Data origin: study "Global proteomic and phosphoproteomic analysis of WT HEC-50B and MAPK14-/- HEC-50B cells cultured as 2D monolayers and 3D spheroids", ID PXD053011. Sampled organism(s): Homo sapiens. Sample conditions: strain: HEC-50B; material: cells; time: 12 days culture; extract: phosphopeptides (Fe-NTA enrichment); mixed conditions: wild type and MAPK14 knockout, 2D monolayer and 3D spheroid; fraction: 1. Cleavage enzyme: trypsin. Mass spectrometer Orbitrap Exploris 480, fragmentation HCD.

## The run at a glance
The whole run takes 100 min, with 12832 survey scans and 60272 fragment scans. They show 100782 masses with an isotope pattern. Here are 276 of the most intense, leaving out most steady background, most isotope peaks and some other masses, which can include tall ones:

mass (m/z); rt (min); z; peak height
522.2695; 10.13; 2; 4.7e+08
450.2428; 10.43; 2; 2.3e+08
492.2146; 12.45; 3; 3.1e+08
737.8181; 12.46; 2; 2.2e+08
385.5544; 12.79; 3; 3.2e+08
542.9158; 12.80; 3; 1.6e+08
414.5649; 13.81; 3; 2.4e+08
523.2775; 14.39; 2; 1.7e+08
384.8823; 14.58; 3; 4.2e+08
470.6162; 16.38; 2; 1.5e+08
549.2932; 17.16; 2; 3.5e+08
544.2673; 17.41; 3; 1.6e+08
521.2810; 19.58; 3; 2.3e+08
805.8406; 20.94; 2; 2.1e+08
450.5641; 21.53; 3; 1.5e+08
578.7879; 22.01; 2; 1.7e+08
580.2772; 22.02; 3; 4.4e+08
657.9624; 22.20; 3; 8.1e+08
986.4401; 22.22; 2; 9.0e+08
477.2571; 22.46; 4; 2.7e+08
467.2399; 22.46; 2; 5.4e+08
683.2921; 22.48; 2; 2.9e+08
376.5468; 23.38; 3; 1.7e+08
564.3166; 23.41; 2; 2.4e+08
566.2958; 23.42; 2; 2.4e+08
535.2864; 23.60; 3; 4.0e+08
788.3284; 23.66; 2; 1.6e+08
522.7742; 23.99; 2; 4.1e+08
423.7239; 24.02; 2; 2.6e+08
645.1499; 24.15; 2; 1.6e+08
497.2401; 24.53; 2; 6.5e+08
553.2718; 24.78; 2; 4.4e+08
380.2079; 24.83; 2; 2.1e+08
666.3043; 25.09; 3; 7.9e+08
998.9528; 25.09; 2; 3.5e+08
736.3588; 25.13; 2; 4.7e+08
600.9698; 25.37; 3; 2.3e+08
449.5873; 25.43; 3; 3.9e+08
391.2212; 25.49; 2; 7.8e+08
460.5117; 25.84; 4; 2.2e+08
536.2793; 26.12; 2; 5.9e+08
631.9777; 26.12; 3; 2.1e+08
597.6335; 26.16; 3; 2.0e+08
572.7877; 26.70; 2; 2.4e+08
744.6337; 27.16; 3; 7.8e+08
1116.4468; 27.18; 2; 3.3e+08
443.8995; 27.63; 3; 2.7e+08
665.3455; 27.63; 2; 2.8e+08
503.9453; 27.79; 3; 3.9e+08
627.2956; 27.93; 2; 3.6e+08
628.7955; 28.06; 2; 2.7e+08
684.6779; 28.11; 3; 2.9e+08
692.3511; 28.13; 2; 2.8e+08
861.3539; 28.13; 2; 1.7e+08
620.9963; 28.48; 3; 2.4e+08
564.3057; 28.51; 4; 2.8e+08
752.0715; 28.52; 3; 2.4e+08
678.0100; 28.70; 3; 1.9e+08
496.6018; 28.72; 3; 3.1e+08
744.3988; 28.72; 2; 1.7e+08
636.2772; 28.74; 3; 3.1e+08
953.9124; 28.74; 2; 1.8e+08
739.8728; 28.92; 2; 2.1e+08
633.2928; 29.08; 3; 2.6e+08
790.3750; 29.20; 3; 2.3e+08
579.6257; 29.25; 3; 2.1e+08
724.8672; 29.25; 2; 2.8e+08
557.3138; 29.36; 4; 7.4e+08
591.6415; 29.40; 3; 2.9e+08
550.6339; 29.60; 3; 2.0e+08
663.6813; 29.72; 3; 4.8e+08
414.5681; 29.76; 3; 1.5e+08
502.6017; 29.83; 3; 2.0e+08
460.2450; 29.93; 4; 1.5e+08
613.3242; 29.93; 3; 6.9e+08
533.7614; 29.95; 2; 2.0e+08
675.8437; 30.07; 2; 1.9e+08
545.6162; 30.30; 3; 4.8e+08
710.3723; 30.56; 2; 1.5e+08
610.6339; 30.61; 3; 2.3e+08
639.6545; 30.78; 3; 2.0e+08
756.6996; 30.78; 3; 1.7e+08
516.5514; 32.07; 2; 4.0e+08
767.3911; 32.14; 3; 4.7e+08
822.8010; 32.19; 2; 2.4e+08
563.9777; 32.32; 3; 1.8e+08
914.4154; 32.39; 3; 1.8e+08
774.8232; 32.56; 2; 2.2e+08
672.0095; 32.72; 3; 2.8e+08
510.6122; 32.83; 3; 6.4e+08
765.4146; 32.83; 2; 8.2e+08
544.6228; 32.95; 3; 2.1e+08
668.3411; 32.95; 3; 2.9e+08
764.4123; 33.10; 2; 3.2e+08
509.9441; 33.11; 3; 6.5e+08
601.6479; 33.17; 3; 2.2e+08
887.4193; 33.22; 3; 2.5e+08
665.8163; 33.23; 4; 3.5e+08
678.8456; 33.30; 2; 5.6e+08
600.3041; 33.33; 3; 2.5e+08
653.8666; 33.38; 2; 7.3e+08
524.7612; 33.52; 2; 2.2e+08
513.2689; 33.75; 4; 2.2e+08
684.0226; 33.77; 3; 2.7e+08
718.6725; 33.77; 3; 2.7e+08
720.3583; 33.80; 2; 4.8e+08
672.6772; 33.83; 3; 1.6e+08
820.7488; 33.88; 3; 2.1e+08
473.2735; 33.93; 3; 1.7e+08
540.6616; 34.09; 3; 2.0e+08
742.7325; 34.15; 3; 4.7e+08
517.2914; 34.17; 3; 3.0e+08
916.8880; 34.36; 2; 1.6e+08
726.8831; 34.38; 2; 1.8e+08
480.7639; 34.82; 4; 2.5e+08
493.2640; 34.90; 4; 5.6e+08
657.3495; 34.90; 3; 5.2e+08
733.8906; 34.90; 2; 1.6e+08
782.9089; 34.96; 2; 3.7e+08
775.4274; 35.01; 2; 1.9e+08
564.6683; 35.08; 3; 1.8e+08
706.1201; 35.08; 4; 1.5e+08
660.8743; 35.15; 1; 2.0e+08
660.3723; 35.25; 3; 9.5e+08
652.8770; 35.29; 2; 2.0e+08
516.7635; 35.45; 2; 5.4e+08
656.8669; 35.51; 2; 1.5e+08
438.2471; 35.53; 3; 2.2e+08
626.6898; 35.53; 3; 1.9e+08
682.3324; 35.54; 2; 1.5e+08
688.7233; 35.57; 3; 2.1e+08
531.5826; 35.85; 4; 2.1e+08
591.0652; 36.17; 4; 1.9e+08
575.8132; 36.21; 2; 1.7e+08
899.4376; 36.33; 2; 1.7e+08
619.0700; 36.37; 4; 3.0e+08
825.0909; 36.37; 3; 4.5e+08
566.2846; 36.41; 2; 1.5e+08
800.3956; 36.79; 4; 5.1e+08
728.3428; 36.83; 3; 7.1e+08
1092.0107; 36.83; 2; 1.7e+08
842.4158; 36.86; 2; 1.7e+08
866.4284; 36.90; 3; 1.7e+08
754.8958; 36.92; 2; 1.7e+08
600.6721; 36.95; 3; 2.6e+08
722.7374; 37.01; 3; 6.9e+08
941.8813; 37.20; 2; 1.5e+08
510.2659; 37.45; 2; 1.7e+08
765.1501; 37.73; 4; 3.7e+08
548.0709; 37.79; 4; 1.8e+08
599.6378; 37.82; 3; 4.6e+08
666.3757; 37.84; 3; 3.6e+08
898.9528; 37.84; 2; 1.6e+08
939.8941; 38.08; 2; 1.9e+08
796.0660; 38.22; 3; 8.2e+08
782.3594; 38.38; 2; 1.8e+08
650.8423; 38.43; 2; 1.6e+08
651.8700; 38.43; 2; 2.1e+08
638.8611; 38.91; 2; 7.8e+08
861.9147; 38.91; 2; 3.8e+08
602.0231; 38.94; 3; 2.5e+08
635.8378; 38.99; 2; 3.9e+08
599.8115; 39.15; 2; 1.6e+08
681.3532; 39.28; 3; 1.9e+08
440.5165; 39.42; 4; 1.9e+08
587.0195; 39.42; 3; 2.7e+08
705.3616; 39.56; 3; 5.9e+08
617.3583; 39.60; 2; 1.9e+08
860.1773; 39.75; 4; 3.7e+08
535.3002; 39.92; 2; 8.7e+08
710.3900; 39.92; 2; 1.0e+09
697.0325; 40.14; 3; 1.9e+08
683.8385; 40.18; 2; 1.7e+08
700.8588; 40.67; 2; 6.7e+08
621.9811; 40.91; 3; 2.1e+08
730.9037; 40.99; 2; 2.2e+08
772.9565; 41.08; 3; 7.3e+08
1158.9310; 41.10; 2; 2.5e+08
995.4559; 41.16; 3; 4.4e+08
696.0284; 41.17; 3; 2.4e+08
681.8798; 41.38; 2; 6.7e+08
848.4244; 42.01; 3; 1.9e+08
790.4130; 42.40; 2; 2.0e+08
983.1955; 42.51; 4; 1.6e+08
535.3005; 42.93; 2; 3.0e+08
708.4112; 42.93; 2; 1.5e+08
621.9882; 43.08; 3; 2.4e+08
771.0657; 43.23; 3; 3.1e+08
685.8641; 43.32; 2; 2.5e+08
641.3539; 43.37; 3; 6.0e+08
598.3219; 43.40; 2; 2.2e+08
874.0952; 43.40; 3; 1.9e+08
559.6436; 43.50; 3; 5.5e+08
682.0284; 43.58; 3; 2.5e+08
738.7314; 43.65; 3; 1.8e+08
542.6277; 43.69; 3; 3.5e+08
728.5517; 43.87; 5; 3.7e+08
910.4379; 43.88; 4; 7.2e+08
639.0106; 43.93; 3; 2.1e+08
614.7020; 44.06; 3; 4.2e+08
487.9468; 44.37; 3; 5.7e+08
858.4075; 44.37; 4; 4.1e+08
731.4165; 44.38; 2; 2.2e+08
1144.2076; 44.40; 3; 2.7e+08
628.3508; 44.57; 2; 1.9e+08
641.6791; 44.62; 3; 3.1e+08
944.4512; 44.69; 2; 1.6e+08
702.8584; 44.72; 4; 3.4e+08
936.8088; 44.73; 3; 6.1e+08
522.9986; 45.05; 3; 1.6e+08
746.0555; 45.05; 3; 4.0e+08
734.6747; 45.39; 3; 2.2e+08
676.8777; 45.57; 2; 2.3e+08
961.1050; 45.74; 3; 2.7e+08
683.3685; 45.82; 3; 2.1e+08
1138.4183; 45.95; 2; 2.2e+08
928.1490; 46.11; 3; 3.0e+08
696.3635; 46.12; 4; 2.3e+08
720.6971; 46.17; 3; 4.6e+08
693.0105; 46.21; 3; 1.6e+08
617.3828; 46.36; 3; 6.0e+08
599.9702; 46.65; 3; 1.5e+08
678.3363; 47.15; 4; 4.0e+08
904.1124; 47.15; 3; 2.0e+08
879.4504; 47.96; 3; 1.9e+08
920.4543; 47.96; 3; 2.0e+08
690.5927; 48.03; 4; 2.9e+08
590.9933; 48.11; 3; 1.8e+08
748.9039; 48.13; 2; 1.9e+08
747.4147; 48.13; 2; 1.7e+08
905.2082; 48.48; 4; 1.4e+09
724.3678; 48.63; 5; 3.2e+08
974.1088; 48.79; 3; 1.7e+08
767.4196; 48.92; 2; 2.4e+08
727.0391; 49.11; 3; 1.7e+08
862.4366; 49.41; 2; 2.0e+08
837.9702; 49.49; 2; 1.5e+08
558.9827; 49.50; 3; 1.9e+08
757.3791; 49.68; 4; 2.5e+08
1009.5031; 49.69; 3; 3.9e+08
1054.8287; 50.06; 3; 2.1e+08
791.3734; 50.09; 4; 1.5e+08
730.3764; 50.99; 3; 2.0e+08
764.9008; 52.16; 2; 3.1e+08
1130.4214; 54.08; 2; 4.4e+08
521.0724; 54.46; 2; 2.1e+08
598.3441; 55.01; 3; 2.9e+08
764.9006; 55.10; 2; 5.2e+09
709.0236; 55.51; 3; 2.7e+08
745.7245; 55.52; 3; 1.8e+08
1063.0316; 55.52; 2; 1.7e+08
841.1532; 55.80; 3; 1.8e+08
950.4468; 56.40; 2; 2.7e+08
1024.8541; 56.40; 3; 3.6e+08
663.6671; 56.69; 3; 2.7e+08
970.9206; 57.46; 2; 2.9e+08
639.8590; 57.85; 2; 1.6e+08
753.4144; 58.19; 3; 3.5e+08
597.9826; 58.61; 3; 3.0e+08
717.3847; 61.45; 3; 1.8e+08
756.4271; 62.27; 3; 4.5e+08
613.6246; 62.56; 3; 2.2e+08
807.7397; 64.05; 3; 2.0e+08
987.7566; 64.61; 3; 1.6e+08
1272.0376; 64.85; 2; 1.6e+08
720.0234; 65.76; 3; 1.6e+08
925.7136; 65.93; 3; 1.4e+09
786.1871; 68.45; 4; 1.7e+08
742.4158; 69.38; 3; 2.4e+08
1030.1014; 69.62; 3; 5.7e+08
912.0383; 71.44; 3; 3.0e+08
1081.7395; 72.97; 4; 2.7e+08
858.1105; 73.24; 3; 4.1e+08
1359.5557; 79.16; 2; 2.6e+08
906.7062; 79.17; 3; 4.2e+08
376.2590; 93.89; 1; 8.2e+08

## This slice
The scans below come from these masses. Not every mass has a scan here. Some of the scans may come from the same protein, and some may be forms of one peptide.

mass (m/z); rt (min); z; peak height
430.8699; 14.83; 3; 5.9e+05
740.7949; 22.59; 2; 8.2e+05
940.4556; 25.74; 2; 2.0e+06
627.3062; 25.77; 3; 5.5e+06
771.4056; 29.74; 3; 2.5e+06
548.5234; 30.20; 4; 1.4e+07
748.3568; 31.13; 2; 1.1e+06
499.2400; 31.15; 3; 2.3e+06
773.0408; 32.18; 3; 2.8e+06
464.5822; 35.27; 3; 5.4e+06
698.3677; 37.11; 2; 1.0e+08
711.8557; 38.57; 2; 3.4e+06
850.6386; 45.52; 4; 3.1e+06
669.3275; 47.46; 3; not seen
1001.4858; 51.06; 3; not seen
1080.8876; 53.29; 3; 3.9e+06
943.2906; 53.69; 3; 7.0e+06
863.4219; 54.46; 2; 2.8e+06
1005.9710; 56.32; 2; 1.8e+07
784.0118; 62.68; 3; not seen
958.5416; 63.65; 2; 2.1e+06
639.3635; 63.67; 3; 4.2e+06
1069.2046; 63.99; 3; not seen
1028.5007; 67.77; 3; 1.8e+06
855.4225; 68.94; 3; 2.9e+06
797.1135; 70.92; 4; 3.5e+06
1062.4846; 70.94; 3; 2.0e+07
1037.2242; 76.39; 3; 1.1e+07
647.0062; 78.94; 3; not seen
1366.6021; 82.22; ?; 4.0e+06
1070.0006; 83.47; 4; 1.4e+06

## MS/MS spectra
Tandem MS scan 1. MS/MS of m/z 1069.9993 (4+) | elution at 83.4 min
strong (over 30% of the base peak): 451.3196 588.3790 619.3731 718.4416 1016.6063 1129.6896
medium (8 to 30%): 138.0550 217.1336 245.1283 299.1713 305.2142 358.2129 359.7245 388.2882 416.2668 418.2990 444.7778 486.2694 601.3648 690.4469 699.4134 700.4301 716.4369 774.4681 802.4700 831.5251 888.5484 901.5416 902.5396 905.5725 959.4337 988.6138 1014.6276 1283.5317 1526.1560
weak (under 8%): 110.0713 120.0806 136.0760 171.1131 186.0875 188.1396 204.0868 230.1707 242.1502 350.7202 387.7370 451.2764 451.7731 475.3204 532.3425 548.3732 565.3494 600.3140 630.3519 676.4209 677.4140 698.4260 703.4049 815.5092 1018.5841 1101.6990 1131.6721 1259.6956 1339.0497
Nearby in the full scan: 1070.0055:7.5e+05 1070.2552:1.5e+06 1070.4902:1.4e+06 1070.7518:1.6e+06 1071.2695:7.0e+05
Interpreted peaks:
718.4416 → b5
1016.6063 → b8
451.3196 → y1
619.3731 → b4
1129.6896 → b9
588.3790 → y2
831.5251 → b6
245.1283 → internal PF
888.5484 → b7
217.1336 → internal PF-28
902.5396 → y5
358.2129 → internal IPF
716.4369 → y3
601.3648 → b4-18
418.2990 → b1
700.4301 → b5-18
988.6138 → a8
699.4134 → y3-17
299.1713 → internal LGQ
305.2142 → cleaved tag
690.4469 → a5
486.2694 → internal QIPF
959.4337 → y14-98^2
120.0806 → imm(F)
815.5092 → y4
186.0875 → internal GQ
698.4260 → y3-18
630.3519 → y8^2
110.0713 → imm(H)
1259.6956 → y8
475.3204 → b2
1101.6990 → a9
451.7731 → y5^2
600.3140 → internal PFLQN
171.1131 → internal LG
242.1502 → internal QI
532.3425 → b3
ID: [TMTpro]-LGGSVLGQIPFLQNC[Carbamidomethyl]EDEDS[Phospho]DEDDELDSVQHK[TMTpro]
Estimated confidence: confident, 99%
Protein: Striatin-4 (STRN4, Q9NRL3)

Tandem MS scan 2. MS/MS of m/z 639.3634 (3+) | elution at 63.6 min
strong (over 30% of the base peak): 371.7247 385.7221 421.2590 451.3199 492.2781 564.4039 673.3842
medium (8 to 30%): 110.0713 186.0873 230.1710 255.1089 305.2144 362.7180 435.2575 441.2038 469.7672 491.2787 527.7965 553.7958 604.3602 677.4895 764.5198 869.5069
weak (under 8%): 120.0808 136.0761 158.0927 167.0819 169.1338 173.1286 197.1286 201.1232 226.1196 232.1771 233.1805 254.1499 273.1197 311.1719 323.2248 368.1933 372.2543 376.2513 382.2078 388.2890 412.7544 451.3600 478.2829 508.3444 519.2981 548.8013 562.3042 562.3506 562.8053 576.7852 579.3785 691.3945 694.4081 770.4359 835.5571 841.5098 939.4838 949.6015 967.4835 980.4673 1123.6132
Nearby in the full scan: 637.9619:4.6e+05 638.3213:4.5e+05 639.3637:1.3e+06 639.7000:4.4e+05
Interpreted peaks:
564.4039 → y2
451.3199 → y1
673.3842 → b4-98
491.2787 → b2
764.5198 → y4
869.5069 → b6-98
255.1089 → internal NAS-18
677.4895 → y3
186.0873 → internal NA
305.2144 → cleaved tag
604.3602 → b3
169.1338 → internal PV-28
967.4835 → b6
376.2513 → b1
949.6015 → y6
311.1719 → internal PVN
770.4359 → b5-98
835.5571 → y5
158.0927 → internal NA-28
273.1197 → internal NAS
173.1286 → internal SI-28
939.4838 → a6
197.1286 → internal PV
201.1232 → internal SI
382.2078 → internal PVNA
ID: [TMTpro]-ADLS[Phospho]PVNASIIK[TMTpro]
Estimated confidence: confident, 99%
Protein: Multiple PDZ domain protein (MPDZ, O75970)

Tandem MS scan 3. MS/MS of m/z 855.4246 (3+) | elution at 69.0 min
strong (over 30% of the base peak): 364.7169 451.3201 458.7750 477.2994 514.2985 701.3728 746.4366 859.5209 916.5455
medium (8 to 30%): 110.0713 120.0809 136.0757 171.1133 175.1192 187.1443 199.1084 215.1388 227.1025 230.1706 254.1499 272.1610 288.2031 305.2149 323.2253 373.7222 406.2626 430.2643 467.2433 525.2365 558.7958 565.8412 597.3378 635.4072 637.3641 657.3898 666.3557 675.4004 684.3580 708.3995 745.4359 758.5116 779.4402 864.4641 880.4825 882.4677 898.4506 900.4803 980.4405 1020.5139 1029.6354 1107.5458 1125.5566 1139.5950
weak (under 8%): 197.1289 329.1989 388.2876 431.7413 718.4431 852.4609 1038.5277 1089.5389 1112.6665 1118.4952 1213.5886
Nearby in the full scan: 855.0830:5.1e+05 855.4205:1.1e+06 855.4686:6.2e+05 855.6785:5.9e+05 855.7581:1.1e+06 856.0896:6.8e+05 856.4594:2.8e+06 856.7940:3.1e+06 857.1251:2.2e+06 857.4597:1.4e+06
Interpreted peaks:
746.4366 → b5
916.5455 → b7
514.2985 → y4
477.2994 → b2
859.5209 → b6
675.4004 → b4
882.4677 → y8-98
657.3898 → b4-18
288.2031 → y2
597.3378 → y5-98
175.1192 → y1
305.2149 → cleaved tag
254.1499 → internal GIT-18
1029.6354 → b8
406.2626 → b1
980.4405 → y8
215.1388 → internal IT
227.1025 → internal PE
187.1443 → internal IT-28
525.2365 → y9-98^2
272.1610 → internal GIT
171.1133 → internal LG
199.1084 → internal PT
718.4431 → a5
197.1289 → internal IT-18
1112.6665 → b9-18
ID: [TMTpro]-TAPTALGITLSSS[Phospho]PTST[Phospho]PELR
Estimated confidence: probable, 85%
Could also be: [TMTpro]-TAPTALGITLSS[Phospho]SPTST[Phospho]PELR (unlikely, 5%)
Protein: Multiple PDZ domain protein (MPDZ, O75970)

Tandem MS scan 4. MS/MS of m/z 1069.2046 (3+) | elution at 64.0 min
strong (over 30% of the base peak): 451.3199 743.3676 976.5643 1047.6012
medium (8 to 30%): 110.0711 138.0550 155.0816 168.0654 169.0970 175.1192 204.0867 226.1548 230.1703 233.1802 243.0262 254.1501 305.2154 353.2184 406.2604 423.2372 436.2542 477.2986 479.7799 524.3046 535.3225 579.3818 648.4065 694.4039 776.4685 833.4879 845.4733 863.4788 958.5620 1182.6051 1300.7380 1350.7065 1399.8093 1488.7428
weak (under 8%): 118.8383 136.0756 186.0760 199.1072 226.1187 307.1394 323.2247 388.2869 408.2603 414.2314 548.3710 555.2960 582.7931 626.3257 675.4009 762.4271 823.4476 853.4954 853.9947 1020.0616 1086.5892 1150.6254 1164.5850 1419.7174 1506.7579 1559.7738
Interpreted peaks:
1047.6012 → b8
976.5643 → b7
743.3676 → y7
1350.7065 → y13
863.4788 → b6
254.1501 → internal PGV
477.2986 → b2
845.4733 → b6-18
353.2184 → internal PGVV
155.0816 → internal PG
1182.6051 → y11
958.5620 → b7-18
305.2154 → cleaved tag
175.1192 → y1
169.0970 → internal AP
1300.7380 → b11
1399.8093 → b12
406.2604 → b1
1506.7579 → y15-98
1419.7174 → y14-98
762.4271 → b5
226.1187 → internal QP
675.4009 → b4
1164.5850 → y11-18
555.2960 → internal PGVVMA
199.1072 → internal PT
ID: [TMTpro]-TAPTSTIAPGVVMASS[Phospho]PALPTQPAEEAAR
Estimated confidence: probable, 95%
Could also be: [TMTpro]-TAPTSTIAPGVVMAS[Phospho]SPALPTQPAEEAAR (unlikely, 5%)
Protein: Cyclic AMP-responsive element-binding protein 1 (CREB1, P16220)

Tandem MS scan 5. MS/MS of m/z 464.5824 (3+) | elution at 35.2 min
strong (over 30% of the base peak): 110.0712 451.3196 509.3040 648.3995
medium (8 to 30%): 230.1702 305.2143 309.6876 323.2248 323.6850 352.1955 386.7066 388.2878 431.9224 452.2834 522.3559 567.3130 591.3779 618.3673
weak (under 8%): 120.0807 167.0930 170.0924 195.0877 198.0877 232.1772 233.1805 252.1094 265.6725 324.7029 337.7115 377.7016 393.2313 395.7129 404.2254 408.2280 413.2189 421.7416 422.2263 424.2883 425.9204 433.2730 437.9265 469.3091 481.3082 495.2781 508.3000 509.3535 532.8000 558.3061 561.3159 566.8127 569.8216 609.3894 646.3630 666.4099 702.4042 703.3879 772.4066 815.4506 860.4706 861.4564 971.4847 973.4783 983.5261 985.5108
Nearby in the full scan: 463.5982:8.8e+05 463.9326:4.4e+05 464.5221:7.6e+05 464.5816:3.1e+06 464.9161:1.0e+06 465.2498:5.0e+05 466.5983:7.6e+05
Interpreted peaks:
110.0712 → imm(H)
509.3040 → b2
648.3995 → y4-98
451.3196 → y1
452.2834 → b1
323.6850 → b3^2
386.7066 → b5-98^2
591.3779 → y3-98
305.2143 → cleaved tag
522.3559 → y2
431.9224 → precursor-98^3
618.3673 → a3
352.1955 → b4^2
424.2883 → a1
195.0877 → internal GH
324.7029 → y4-98^2
646.3630 → b3
167.0930 → internal GH-28
393.2313 → y5-98^2
422.2263 → b6-98^2
421.7416 → y6-98^2
120.0807 → imm(F)
481.3082 → a2
772.4066 → b5-98
703.3879 → b4
252.1094 → internal GHG
ID: [TMTpro]-FGHGS[Phospho]AK[TMTpro]
Estimated confidence: confident, 99%
Protein: ATP-binding cassette sub-family F member 2 (ABCF2, Q9UG63)

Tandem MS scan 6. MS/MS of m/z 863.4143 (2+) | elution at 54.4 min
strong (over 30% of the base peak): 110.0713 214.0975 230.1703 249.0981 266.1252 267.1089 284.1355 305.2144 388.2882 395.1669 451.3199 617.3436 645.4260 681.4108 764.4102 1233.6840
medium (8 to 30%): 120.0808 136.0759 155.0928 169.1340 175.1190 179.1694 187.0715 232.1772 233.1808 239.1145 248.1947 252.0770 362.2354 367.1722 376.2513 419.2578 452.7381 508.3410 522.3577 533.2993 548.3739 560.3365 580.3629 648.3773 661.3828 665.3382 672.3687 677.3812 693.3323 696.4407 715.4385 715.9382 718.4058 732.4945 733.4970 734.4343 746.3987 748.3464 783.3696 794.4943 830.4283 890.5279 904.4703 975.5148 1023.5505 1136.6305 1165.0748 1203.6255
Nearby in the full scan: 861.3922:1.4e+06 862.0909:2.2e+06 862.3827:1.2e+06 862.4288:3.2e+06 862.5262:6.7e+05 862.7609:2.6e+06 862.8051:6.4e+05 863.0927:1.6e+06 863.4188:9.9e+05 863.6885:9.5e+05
Interpreted peaks:
110.0713 → imm(H)
451.3199 → y1
1233.6840 → y8-98
395.1669 → b3
267.1089 → b2
305.2144 → cleaved tag
681.4108 → y3
617.3436 → y8-98^2
249.0981 → b2-18
1023.5505 → y6-98
580.3629 → y2
1136.6305 → y7-98
794.4943 → y4
239.1145 → a2
367.1722 → a3
ID: [Acetyl]-SHQPLS[Phospho]C[Carbamidomethyl]LTEK[TMTpro]
Estimated confidence: confident, 99%
Protein: Optineurin (OPTN, Q96CV9)

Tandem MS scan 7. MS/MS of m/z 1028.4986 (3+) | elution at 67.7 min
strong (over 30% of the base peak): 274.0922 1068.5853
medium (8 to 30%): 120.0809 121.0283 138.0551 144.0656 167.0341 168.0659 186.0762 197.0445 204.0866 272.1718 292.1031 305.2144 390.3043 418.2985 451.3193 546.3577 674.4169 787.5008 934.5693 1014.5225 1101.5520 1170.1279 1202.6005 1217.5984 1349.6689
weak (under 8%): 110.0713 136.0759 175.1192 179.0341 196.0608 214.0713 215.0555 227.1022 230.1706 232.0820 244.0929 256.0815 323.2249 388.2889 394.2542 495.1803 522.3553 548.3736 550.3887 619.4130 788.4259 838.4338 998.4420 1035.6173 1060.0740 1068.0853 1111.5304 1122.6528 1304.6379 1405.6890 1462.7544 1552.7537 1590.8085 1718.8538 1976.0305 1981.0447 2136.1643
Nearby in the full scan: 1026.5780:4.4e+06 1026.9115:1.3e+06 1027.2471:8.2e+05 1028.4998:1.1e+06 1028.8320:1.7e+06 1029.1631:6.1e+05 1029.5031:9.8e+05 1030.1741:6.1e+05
Interpreted peaks:
1068.5853 → Y0^2
274.0922 → NeuAc-H2O
204.0866 → HexNAc
418.2985 → b1
674.4169 → b3
787.5008 → b4
1014.5225 → y10
186.0762 → HexNAc-H2O
138.0551 → HexNAc fragment
1170.1279 → Y1^2
546.3577 → b2
292.1031 → NeuAc
305.2144 → cleaved tag
1349.6689 → y13
934.5693 → b5
120.0809 → imm(F)
144.0656 → HexNAc fragment
168.0659 → HexNAc-2H2O
1101.5520 → y11
272.1718 → y2
390.3043 → a1
1202.6005 → y12
1035.6173 → b6
788.4259 → y8
1122.6528 → b7
175.1192 → y1
227.1022 → internal PE
1590.8085 → y15
1462.7544 → y14
2136.1643 → Y0
ID: [TMTpro]-IQQLFTSPESSVTAAPR with O-linked sugar of composition HexNAc1Hex1NeuAc2 (+947.323 Da); the site is not settled
Estimated confidence: probable, 90%
Protein: Protein FAM3A (FAM3A, P98173)

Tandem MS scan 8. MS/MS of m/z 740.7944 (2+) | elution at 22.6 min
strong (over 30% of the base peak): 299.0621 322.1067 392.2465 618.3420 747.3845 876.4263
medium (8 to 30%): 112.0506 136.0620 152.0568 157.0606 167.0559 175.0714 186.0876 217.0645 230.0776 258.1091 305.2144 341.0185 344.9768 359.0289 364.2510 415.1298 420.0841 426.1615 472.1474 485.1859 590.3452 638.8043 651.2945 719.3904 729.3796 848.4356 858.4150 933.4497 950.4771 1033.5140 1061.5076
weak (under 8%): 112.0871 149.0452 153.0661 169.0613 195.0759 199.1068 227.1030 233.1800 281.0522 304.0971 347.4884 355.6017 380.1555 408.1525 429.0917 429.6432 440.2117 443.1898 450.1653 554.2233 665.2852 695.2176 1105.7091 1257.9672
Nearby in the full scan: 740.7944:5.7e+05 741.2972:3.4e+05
Interpreted peaks:
392.2465 → b1
747.3845 → b4
618.3420 → b3
322.1067 → y3-98
876.4263 → b5
933.4497 → b6
1061.5076 → b7
719.3904 → a4
420.0841 → y3
848.4356 → a5
305.2144 → cleaved tag
590.3452 → a3
186.0876 → internal GQ
175.0714 → y2-98
364.2510 → a1
485.1859 → internal PEEE
1033.5140 → a7
858.4150 → b5-18
729.3796 → b4-18
450.1653 → y4-98
227.1030 → internal PE
199.1068 → internal PE-28
ID: [TMTpro]-SPEEEGQM[Oxidation]S[Phospho]S
Estimated confidence: possible, 60%
Could also be: [TMTpro]-SPEEEGQM[Oxidation]SS[Phospho] (possible, 40%)
Protein: Serine/arginine-rich splicing factor 8 (SRSF8, Q9BRL6)

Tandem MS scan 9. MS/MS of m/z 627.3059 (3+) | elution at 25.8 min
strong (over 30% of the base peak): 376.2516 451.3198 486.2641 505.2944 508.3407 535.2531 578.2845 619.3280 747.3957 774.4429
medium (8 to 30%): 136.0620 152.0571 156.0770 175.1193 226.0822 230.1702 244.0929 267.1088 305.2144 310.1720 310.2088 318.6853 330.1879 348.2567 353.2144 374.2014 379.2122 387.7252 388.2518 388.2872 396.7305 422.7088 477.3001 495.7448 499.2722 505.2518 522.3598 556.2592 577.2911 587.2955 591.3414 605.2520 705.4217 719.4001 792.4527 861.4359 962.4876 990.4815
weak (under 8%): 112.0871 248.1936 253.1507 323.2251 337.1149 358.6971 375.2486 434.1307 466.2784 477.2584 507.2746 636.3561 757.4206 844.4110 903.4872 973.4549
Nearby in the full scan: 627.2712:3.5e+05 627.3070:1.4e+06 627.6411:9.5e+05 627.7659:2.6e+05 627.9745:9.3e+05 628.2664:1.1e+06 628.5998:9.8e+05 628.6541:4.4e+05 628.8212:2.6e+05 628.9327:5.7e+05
Interpreted peaks:
508.3407 → y2
376.2516 → b1
505.2944 → b2
747.3957 → b4
451.3198 → y1
226.0822 → internal EN-18
861.4359 → b5
990.4815 → b6
305.2144 → cleaved tag
792.4527 → y5-98
705.4217 → y4-98
719.4001 → a4
353.2144 → y4-98^2
348.2567 → a1
477.3001 → a2
591.3414 → a3
396.7305 → y5-98^2
962.4876 → a6
244.0929 → internal EN
844.4110 → b5-17
973.4549 → b6-17
ID: [TMTpro]-AENQNESS[Phospho]QGK[TMTpro]
Estimated confidence: probable, 95%
Protein: Serine/threonine-protein kinase tousled-like 1 (TLK1, Q9UKI8)

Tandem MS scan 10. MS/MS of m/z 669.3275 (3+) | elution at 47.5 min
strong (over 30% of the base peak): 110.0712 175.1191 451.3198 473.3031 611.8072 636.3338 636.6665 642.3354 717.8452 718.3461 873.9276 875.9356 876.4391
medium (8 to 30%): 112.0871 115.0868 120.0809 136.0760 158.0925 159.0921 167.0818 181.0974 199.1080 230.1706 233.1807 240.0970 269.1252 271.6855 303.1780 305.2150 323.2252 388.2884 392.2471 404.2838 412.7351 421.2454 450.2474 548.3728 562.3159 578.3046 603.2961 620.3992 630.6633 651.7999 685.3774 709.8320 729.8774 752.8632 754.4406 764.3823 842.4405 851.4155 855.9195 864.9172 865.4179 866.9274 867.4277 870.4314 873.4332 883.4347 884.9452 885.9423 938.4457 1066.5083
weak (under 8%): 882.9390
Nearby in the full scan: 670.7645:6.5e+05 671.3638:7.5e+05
Interpreted peaks:
636.6665 → precursor-98^3 13C
175.1191 → y1
718.3461 → y11^2 13C
611.8072 → y9^2
636.3338 → precursor-98^3
473.3031 → b2-98
717.8452 → y11^2
305.2150 → cleaved tag
1066.5083 → y8
120.0809 → imm(F)
404.2838 → b1
938.4457 → y7
764.3823 → y5
578.3046 → y4
450.2474 → y3
851.4155 → y6
112.0871 → imm(R-17)
685.3774 → b4-98
159.0921 → imm(W)
158.0925 → y1-17
603.2961 → y9-17^2
303.1780 → y2
421.2454 → b5-98^2
ID: [TMTpro]-VS[Phospho]PDRQSSWQFQR picked at isotope +1
Estimated confidence: confident, 99%
Protein: Filamin A-interacting protein 1-like (FILIP1L, Q4L180)

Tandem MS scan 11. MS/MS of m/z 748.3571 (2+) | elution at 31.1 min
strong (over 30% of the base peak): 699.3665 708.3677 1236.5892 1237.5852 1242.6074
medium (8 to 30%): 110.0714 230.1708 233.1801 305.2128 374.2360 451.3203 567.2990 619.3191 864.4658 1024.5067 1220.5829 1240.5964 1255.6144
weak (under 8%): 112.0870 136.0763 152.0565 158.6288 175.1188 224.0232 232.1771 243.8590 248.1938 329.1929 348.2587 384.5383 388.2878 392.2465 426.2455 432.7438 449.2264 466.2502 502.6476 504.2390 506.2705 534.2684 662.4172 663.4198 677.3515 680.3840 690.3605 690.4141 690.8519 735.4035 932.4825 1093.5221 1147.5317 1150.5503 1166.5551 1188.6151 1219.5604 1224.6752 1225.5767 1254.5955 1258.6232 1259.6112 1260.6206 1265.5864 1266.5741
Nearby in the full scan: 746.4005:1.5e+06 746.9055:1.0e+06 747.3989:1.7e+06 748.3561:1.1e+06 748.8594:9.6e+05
Interpreted peaks:
699.3665 → precursor-98^2
864.4658 → y8
305.2128 → cleaved tag
110.0714 → imm(H)
1024.5067 → y9
567.2990 → y5
175.1188 → y1
534.2684 → b2-98
466.2502 → y4
329.1929 → y3
680.3840 → y6
932.4825 → b6-98
449.2264 → y4-17
504.2390 → y9-17^2
112.0870 → imm(R-17)
ID: [TMTpro]-S[Phospho]C[Carbamidomethyl]PSITHGPR
Estimated confidence: confident, 99%
Protein: FERM domain-containing protein 5 (FRMD5, Q7Z6J6)

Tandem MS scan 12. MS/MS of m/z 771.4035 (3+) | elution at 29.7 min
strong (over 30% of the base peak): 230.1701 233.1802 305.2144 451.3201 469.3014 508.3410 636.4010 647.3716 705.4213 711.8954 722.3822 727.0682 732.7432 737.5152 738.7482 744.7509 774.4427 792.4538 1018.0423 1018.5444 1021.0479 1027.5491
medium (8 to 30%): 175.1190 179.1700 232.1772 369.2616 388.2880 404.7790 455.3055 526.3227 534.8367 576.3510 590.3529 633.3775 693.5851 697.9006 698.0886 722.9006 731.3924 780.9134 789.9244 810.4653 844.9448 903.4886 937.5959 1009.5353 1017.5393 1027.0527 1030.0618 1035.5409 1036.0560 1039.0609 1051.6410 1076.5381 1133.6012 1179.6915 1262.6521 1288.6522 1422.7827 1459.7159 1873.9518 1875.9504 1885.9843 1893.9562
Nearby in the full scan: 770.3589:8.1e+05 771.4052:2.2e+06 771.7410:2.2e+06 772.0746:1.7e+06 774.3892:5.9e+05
Against scan 9, the neutral mass is about 432.29 Da heavier. Recurring here: that scan's y1 and y2. Shifted by that mass: that scan's b2 to 937.5959 (b3 here), b4 to 1179.6915 (b5 here), b6 to 1422.7827 (b7 here).
Interpreted peaks:
508.3410 → y2
738.7482 → precursor-98^3
711.8954 → b7^2
647.3716 → b6^2
792.4538 → y5-98
305.2144 → cleaved tag
451.3201 → y1
705.4213 → y4-98
636.4010 → y3
469.3014 → b3^2
737.5152 → b1
590.3529 → b5^2
526.3227 → b4^2
1422.7827 → b7
789.9244 → b9-98^2
1035.5409 → y7-98
404.7790 → b2^2
369.2616 → b1^2
937.5959 → b3
1051.6410 → b4
1179.6915 → b5
ID: [TMTpro]-K[TMTpro]AENQNESS[Phospho]QGK[TMTpro]
Estimated confidence: probable, 95%
Could also be: [TMTpro]-K[TMTpro]AENQNES[Phospho]SQGK[TMTpro] (unlikely, 5%)
Protein: Serine/threonine-protein kinase tousled-like 1 (TLK1, Q9UKI8)

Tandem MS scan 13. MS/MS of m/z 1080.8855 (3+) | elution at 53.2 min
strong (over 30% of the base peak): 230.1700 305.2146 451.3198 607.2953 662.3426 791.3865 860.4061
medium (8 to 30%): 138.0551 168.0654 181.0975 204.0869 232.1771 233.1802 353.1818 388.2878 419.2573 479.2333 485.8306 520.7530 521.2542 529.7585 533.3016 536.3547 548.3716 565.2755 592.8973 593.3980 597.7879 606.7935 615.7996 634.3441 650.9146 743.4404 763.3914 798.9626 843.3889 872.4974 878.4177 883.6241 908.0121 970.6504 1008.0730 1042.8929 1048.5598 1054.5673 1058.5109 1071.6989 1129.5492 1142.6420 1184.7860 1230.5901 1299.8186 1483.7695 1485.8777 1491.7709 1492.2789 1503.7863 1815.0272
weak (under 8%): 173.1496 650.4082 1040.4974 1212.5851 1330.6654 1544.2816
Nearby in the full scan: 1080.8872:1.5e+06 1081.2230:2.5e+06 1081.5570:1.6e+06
Interpreted peaks:
860.4061 → b5-18
451.3198 → y1
791.3865 → b4
662.3426 → b3
305.2146 → cleaved tag
970.6504 → y3
1071.6989 → y4
533.3016 → b2
419.2573 → b1
878.4177 → b5
592.8973 → y5^2
485.8306 → y3^2
1485.8777 → y8
536.3547 → y4^2
1058.5109 → b7-98
1299.8186 → y6
1184.7860 → y5
650.9146 → y6^2 13C
743.4404 → y8^2
883.6241 → y2
1129.5492 → b8-98
634.3441 → a3
798.9626 → y9-17^2
1230.5901 → b9-98
763.3914 → a4
650.4082 → y6^2
ID: [TMTpro]-NNEESPT[Phospho]ATVAEQGEDITSK[TMTpro]K[TMTpro]
Estimated confidence: possible, 55%
Could also be: [TMTpro]-NNEES[Phospho]PTATVAEQGEDITSK[TMTpro]K[TMTpro] (possible, 40%)
Protein: Peptidyl-prolyl cis-trans isomerase FKBP5 (FKBP5, Q13451)

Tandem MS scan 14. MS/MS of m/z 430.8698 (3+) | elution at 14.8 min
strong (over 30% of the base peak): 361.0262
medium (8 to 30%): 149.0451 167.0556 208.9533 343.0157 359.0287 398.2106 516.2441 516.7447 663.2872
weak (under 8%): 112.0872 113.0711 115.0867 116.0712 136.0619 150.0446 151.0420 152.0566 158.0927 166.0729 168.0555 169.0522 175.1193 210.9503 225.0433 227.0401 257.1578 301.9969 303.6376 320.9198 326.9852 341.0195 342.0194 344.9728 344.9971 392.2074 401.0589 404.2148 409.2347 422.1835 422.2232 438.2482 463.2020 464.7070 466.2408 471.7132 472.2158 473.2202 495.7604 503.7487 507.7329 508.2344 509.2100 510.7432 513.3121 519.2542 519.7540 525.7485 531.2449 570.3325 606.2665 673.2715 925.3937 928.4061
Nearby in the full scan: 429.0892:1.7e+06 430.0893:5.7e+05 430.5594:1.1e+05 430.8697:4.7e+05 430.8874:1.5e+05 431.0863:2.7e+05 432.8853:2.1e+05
Interpreted peaks:
398.2106 → precursor-98^3
663.2872 → y6
509.2100 → y4
606.2665 → y5
175.1193 → y1
112.0872 → imm(R-17)
158.0927 → y1-17
422.1835 → y3
472.2158 → b1
466.2408 → b6-98^2
303.6376 → y5^2
ID: [TMTpro]-S[Phospho]RGPSC[Carbamidomethyl]SR
Estimated confidence: confident, 99%
Protein: Serine/arginine-rich splicing factor 8 (SRSF8, Q9BRL6)

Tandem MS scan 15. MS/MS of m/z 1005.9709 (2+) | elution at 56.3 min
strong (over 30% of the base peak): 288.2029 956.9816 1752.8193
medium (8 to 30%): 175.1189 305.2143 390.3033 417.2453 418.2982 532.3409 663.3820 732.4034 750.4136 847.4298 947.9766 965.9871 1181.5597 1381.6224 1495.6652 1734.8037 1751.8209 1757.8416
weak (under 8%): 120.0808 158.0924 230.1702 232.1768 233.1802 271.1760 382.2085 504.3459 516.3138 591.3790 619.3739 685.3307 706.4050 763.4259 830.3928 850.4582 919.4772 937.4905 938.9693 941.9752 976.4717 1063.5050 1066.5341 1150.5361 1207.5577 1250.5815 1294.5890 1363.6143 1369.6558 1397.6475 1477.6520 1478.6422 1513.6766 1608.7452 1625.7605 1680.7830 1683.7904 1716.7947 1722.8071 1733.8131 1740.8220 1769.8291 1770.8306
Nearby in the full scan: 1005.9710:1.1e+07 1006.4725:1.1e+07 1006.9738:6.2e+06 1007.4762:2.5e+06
Interpreted peaks:
956.9816 → precursor-98^2
288.2029 → y2
732.4034 → y6-98
175.1189 → y1
418.2982 → b1
1495.6652 → y14-98
663.3820 → y5
532.3409 → b2
847.4298 → y7-98
390.3033 → a1
305.2143 → cleaved tag
1181.5597 → b9
417.2453 → y3
1381.6224 → y13-98
1294.5890 → y12-98
1207.5577 → y11-98
1250.5815 → b10-98
706.4050 → b4
850.4582 → b6
1066.5341 → b8
516.3138 → y4
619.3739 → b3
1063.5050 → y9-98
1397.6475 → b11-98
763.4259 → b5
1625.7605 → b13-98
937.4905 → b7
158.0924 → y1-17
1150.5361 → y10-98
976.4717 → y8-98
271.1760 → y2-17
120.0808 → imm(F)
591.3790 → a3
504.3459 → a2
919.4772 → b7-18
ID: [TMTpro]-LNSSGSSEDS[Phospho]FVEIR
Estimated confidence: confident, 99%
Protein: Optineurin (OPTN, Q96CV9)

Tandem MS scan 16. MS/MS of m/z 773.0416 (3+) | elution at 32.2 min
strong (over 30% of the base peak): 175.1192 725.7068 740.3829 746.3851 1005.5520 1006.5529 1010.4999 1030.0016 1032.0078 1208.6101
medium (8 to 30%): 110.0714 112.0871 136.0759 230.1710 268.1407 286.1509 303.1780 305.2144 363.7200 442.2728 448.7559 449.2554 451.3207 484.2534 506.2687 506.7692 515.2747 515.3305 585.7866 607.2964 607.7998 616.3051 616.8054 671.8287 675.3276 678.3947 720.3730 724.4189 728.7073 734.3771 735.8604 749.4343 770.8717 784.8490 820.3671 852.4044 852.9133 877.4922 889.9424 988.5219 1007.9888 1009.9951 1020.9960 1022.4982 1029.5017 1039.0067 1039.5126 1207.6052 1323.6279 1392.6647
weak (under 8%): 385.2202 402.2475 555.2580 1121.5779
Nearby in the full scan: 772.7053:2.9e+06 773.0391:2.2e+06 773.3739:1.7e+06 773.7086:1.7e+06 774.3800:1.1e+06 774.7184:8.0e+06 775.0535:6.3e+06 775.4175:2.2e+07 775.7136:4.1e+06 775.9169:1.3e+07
Interpreted peaks:
1006.5529 → y8 13C
1208.6101 → y10 13C
175.1192 → y1
1005.5520 → y8
1207.6052 → y10
506.7692 → b7-98^2 13C
506.2687 → b7-98^2
607.7998 → b9-98^2 13C
749.4343 → y6
678.3947 → y5
607.2964 → b9-98^2
877.4922 → y7
449.2554 → b6-98^2 13C
136.0759 → imm(Y)
305.2144 → cleaved tag
988.5219 → y8-17
852.9133 → b13-98^2 13C
442.2728 → b1
770.8717 → b12-98^2
286.1509 → y2-17
448.7559 → b6-98^2
515.3305 → y4
303.1780 → y2
110.0714 → imm(H)
363.7200 → b4^2
112.0871 → imm(R-17)
852.4044 → b13-98^2
402.2475 → y3
385.2202 → y3-17
555.2580 → b7^2
ID: [TMTpro]-HGARTS[Phospho]DSDQQAYLVQR picked at isotope +1
Estimated confidence: likely, 80%
Could also be: [TMTpro]-HGART[Phospho]SDSDQQAYLVQR picked at isotope +1 (unlikely, 20%)
Protein: Optineurin (OPTN, Q96CV9)

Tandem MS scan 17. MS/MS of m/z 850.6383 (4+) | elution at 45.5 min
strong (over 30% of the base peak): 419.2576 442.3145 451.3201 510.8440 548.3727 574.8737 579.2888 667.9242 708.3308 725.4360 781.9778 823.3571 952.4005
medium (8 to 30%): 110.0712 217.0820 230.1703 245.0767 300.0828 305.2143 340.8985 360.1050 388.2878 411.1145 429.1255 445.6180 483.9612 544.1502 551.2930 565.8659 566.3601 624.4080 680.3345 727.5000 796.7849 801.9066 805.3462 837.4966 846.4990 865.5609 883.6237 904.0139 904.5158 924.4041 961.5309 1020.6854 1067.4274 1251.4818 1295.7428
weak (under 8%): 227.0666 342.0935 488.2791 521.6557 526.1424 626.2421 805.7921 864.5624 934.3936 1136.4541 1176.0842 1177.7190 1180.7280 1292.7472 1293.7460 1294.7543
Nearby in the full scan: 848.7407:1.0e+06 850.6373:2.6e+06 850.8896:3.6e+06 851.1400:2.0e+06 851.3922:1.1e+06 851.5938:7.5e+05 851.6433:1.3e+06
Interpreted peaks:
823.3571 → b4
952.4005 → b5
451.3201 → y1
725.4360 → y7^2
708.3308 → b3
510.8440 → y3^2
667.9242 → y6^2
419.2576 → b1
574.8737 → y4^2
442.3145 → y2^2
579.2888 → b2
781.9778 → y8^2
305.2143 → cleaved tag
566.3601 → y4-17^2
245.0767 → internal ED
904.5158 → y10^2 13C
624.4080 → y5^2
961.5309 → y11^2
1067.4274 → b6
110.0712 → imm(H)
680.3345 → a3
846.4990 → y9^2
904.0139 → y10^2
924.4041 → a5
360.1050 → internal DED
340.8985 → y3^3
883.6237 → y2
1251.4818 → b8-98
805.3462 → b4-18
1020.6854 → y3
483.9612 → y7^3
217.0820 → internal ED-28
445.6180 → y6^3
551.2930 → a2
837.4966 → y9-18^2
227.0666 → internal ED-18
521.6557 → y8^3
1136.4541 → b7-98
342.0935 → internal DED-18
934.3936 → b5-18
ID: [TMTpro]-NC[Carbamidomethyl]EDEDS[Phospho]DEDDELDSVQHK[TMTpro]K[TMTpro]
Estimated confidence: confident, 99%
Protein: Striatin-4 (STRN4, Q9NRL3)

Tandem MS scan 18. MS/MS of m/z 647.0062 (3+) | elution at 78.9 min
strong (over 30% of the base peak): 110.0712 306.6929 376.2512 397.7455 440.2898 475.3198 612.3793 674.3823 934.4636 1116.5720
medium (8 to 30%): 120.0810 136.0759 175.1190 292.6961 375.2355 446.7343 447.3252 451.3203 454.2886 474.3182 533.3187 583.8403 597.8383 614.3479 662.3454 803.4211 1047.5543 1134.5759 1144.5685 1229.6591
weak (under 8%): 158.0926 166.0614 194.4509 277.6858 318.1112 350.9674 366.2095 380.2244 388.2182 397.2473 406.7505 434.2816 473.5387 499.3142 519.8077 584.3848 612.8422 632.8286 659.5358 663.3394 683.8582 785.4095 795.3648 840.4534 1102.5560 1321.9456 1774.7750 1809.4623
Interpreted peaks:
475.3198 → b2
110.0712 → imm(H)
397.7455 → b5-98^2
934.4636 → y8
1116.5720 → y10-98
306.6929 → b3^2
612.3793 → b3
674.3823 → y6
376.2512 → b1
803.4211 → y7
454.2886 → b6-98^2
1229.6591 → y11-98
1047.5543 → y9
175.1190 → y1
614.3479 → precursor-98^3
446.7343 → b5^2
375.2355 → y3
447.3252 → a2
584.3848 → a3
318.1112 → internal MEG
785.4095 → y7-18
683.8582 → y12-98^2
158.0926 → y1-17
519.8077 → b7-98^2
612.8422 → b9-98^2
ID: [TMTpro]-AVHIS[Phospho]IMEGLESLR
Estimated confidence: confident, 99%
Protein: FERM domain-containing protein 5 (FRMD5, Q7Z6J6)

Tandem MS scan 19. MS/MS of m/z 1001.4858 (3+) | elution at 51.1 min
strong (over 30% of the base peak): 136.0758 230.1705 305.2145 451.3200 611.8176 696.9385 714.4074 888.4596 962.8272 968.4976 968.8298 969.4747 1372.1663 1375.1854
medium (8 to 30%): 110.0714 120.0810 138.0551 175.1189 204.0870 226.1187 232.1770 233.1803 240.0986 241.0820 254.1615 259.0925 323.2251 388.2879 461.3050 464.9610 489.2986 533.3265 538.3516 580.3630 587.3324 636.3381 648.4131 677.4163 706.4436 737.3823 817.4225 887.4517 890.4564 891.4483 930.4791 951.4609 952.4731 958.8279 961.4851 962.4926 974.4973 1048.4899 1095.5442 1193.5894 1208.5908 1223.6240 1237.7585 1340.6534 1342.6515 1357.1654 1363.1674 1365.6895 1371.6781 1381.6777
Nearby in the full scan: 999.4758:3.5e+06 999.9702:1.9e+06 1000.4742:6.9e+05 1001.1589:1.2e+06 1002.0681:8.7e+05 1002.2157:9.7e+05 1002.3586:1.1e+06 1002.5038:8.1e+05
Interpreted peaks:
969.4747 → y5
451.3200 → y1
305.2145 → cleaved tag
489.2986 → b3-18^2
580.3630 → y2
952.4731 → y5-17
636.3381 → b5^2
951.4609 → y5-18
887.4517 → b9^2
1342.6515 → y8
ID: [TMTpro]-EK[TMTpro]EEM[Oxidation]EMEIMEMEEEK[TMTpro]
Estimated confidence: possible, 60%
Protein: GLIPR1-like protein 2 (GLIPR1L2, Q4G1C9), if the peptide is right

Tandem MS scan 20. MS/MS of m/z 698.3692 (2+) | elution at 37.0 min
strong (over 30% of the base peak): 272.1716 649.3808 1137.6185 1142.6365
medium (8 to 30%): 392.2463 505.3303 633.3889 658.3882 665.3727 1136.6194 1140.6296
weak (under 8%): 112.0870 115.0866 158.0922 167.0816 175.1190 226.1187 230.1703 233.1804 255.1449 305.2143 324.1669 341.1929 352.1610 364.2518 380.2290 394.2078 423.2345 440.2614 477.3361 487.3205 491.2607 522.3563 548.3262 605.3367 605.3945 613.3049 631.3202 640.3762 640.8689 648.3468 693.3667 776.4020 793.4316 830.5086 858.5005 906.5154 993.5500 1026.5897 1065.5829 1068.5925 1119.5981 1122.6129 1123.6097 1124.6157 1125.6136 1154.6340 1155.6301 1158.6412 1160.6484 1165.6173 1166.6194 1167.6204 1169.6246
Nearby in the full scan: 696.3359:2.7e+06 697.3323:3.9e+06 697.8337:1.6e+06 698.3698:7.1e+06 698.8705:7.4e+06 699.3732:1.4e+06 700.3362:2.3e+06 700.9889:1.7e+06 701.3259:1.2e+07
Interpreted peaks:
649.3808 → precursor-98^2
272.1716 → y2
633.3889 → b3
665.3727 → y6-98
505.3303 → b2
392.2463 → b1
175.1190 → y1
858.5005 → b5
1026.5897 → b7-98
906.5154 → y8-98
793.4316 → y7-98
605.3945 → a3
305.2143 → cleaved tag
255.1449 → y2-17
226.1187 → internal QP
440.2614 → y4-98
341.1929 → y3-98
112.0870 → imm(R-17)
487.3205 → b2-18
477.3361 → a2
364.2518 → a1
830.5086 → a5
158.0922 → y1-17
ID: [TMTpro]-SIQPQVS[Phospho]PR
Estimated confidence: confident, 99%
Protein: Growth factor receptor-bound protein 10 (GRB10, Q13322)

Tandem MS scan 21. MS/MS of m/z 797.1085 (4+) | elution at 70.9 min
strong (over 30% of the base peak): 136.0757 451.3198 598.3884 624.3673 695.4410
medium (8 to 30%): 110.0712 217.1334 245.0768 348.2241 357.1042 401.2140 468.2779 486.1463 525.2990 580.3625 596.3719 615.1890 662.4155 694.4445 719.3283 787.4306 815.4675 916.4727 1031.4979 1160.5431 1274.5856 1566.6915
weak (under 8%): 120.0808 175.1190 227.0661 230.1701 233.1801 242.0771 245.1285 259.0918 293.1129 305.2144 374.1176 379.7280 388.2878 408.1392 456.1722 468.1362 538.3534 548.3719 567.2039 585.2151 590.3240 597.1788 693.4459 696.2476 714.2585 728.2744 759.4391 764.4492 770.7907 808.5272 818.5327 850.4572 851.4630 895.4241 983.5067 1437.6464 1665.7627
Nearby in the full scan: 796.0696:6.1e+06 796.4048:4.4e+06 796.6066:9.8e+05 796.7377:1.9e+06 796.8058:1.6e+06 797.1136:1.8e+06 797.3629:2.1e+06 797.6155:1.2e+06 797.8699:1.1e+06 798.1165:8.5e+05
Interpreted peaks:
695.4410 → y3
451.3198 → y1
624.3673 → b3
598.3884 → y2
136.0757 → imm(Y)
348.2241 → y3^2
787.4306 → b4
1031.4979 → b6
916.4727 → b5
1274.5856 → b8
217.1334 → internal PF-28
525.2990 → b2
1160.5431 → b7
245.0768 → internal ED
1566.6915 → b10
468.2779 → b1
596.3719 → a3
305.2144 → cleaved tag
293.1129 → internal YE
120.0808 → imm(F)
408.1392 → internal YED
1437.6464 → b9
808.5272 → y4
227.0661 → internal ED-18
374.1176 → internal EDE
1665.7627 → b11
759.4391 → a4
259.0918 → internal EE
245.1285 → internal PF
ID: [TMTpro]-YGVYEDENYEVGS[Phospho]DDEEIPFK[TMTpro]
Estimated confidence: probable, 90%
Protein: E3 ubiquitin-protein ligase RNF113A (RNF113A, O15541)

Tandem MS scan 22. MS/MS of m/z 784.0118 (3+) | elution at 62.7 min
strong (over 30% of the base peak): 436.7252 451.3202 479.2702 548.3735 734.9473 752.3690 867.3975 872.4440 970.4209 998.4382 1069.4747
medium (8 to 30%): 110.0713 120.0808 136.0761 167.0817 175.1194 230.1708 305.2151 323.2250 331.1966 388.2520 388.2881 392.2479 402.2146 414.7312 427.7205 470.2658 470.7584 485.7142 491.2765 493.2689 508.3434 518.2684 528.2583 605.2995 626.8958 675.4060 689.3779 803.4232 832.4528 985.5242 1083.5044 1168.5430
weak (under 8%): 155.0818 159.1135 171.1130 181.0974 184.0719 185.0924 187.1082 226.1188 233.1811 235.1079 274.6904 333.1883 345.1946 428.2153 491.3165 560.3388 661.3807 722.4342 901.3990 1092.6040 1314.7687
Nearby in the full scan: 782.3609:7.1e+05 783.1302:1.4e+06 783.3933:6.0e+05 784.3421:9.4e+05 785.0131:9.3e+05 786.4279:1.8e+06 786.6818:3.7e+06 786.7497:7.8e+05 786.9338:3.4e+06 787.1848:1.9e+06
Interpreted peaks:
1069.4747 → y10
752.3690 → y7
867.3975 → y8
970.4209 → b6-98
998.4382 → y9
605.2995 → y6
689.3779 → b4-98
120.0808 → imm(F)
518.2684 → y5
1168.5430 → y11
803.4232 → b5-98
305.2151 → cleaved tag
392.2479 → b1
175.1194 → y1
1083.5044 → b7-98
333.1883 → y3
491.3165 → b2
560.3388 → b3-98
901.3990 → b5
ID: [TMTpro]-SVS[Phospho]ENS[Phospho]LVAMDFSGQTGR picked at isotope +1
Estimated confidence: confident, 99%
Protein: Growth factor receptor-bound protein 10 (GRB10, Q13322)

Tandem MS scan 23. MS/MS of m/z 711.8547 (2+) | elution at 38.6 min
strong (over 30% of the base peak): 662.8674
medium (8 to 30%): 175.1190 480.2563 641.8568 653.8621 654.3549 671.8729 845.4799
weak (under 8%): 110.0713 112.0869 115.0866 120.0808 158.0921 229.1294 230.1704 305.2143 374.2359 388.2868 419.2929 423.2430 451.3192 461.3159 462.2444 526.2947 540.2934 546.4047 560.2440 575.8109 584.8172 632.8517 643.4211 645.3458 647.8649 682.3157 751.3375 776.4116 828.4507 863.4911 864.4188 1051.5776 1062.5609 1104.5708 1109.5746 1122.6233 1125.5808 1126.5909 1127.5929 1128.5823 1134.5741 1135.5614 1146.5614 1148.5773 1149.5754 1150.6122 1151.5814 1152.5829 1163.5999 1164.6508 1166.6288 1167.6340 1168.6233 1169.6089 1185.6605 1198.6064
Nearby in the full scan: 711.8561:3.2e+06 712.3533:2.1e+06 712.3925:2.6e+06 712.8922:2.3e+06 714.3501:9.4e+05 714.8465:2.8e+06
Interpreted peaks:
662.8674 → precursor-98^2
480.2563 → y4
845.4799 → b5-98
175.1190 → y1
1150.6122 → b8-98
864.4188 → y8-98
643.4211 → b3-98
461.3159 → b1
305.2143 → cleaved tag
112.0869 → imm(R-17)
751.3375 → y7-98
682.3157 → y6
575.8109 → b8-98^2
462.2444 → y4-18
423.2430 → b5-98^2
229.1294 → y2-17
546.4047 → a2
120.0808 → imm(F)
540.2934 → b7-98^2
158.0921 → y1-17
ID: [TMTpro]-RLS[Phospho]SDSFAR
Estimated confidence: confident, 98%
Protein: Bcl-2-like protein 12 (BCL2L12, Q9HB09)

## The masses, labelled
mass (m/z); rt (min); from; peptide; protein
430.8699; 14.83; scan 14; [TMTpro]-S[Phospho]RGPSC[Carbamidomethyl]SR; SRSF8
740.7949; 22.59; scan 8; [TMTpro]-SPEEEGQM[Oxidation]S[Phospho]S (site uncertain); SRSF8
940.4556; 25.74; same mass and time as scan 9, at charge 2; [TMTpro]-AENQNESS[Phospho]QGK[TMTpro]; TLK1
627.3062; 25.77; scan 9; [TMTpro]-AENQNESS[Phospho]QGK[TMTpro]; TLK1
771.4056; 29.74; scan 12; [TMTpro]-K[TMTpro]AENQNESS[Phospho]QGK[TMTpro] (site uncertain); TLK1
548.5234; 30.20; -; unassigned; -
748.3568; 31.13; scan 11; [TMTpro]-S[Phospho]C[Carbamidomethyl]PSITHGPR; FRMD5
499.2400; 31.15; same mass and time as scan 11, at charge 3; [TMTpro]-S[Phospho]C[Carbamidomethyl]PSITHGPR; FRMD5
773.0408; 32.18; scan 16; [TMTpro]-HGARTS[Phospho]DSDQQAYLVQR picked at isotope +1 (site uncertain); OPTN
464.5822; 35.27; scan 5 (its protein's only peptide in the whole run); [TMTpro]-FGHGS[Phospho]AK[TMTpro]; ABCF2 (rests on one peptide)
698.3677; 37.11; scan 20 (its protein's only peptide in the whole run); [TMTpro]-SIQPQVS[Phospho]PR; GRB10 (rests on one peptide)
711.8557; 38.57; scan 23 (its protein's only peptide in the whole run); [TMTpro]-RLS[Phospho]SDSFAR; BCL2L12 (rests on one peptide)
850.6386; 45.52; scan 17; [TMTpro]-NC[Carbamidomethyl]EDEDS[Phospho]DEDDELDSVQHK[TMTpro]K[TMTpro]; STRN4
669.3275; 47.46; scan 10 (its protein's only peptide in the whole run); [TMTpro]-VS[Phospho]PDRQSSWQFQR picked at isotope +1; FILIP1L (rests on one peptide)
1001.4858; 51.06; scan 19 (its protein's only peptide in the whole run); [TMTpro]-EK[TMTpro]EEM[Oxidation]EMEIMEMEEEK[TMTpro] (uncertain); GLIPR1L2, if the peptide is right (rests on one peptide)
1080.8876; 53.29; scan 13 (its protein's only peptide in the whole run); [TMTpro]-NNEESPT[Phospho]ATVAEQGEDITSK[TMTpro]K[TMTpro] (site uncertain); FKBP5 (rests on one peptide)
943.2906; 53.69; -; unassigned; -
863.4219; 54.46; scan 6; [Acetyl]-SHQPLS[Phospho]C[Carbamidomethyl]LTEK[TMTpro]; OPTN
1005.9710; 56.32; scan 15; [TMTpro]-LNSSGSSEDS[Phospho]FVEIR; OPTN
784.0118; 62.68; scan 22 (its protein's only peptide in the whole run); [TMTpro]-SVS[Phospho]ENS[Phospho]LVAMDFSGQTGR picked at isotope +1; GRB10 (rests on one peptide)
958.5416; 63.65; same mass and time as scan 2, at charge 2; [TMTpro]-ADLS[Phospho]PVNASIIK[TMTpro]; MPDZ
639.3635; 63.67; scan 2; [TMTpro]-ADLS[Phospho]PVNASIIK[TMTpro]; MPDZ
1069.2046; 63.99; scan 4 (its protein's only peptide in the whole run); [TMTpro]-TAPTSTIAPGVVMASS[Phospho]PALPTQPAEEAAR (site uncertain); CREB1 (rests on one peptide)
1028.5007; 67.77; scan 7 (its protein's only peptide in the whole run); [TMTpro]-IQQLFTSPESSVTAAPR and O-linked sugar of composition HexNAc1Hex1NeuAc2 (+947.323 Da), position not fixed by the fragments; FAM3A (rests on one peptide)
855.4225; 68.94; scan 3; [TMTpro]-TAPTALGITLSSS[Phospho]PTST[Phospho]PELR (site uncertain); MPDZ
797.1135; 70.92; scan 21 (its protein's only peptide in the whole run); [TMTpro]-YGVYEDENYEVGS[Phospho]DDEEIPFK[TMTpro]; RNF113A (rests on one peptide)
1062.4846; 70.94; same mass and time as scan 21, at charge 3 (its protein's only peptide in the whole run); [TMTpro]-YGVYEDENYEVGS[Phospho]DDEEIPFK[TMTpro]; RNF113A (rests on one peptide)
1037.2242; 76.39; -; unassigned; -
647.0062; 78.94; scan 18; [TMTpro]-AVHIS[Phospho]IMEGLESLR; FRMD5
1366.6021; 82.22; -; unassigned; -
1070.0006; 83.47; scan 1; [TMTpro]-LGGSVLGQIPFLQNC[Carbamidomethyl]EDEDS[Phospho]DEDDELDSVQHK[TMTpro]; STRN4

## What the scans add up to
- Scans 1 and 17: 2 peptides of Striatin-4 (STRN4, Q9NRL3). These scans cover residues 257-289 of its 753 residues.
- Scans 2 and 3: 2 peptides of Multiple PDZ domain protein (MPDZ, O75970). These scans cover residues 342-362 and 480-491 of its 2070 residues.
- Scans 6, 15 and 16: 3 peptides of Optineurin (OPTN, Q96CV9). These scans cover residues 2-12, 168-182 and 521-537 of its 577 residues.
- Scans 8 and 14: 2 peptides of Serine/arginine-rich splicing factor 8 (SRSF8, Q9BRL6). These scans cover residues 136-143 and 273-282 of its 282 residues.
- Scans 9 and 12: 2 peptides of Serine/threonine-protein kinase tousled-like 1 (TLK1, Q9UKI8). These scans cover residues 126-137 of its 766 residues.
- Scans 11 and 18: 2 peptides of FERM domain-containing protein 5 (FRMD5, Q7Z6J6). These scans cover residues 351-360 and 371-384 of its 570 residues.
- Scans 20 and 22: 2 peptides of Growth factor receptor-bound protein 10 (GRB10, Q13322). These scans cover residues 98-106 and 426-443 of its 594 residues.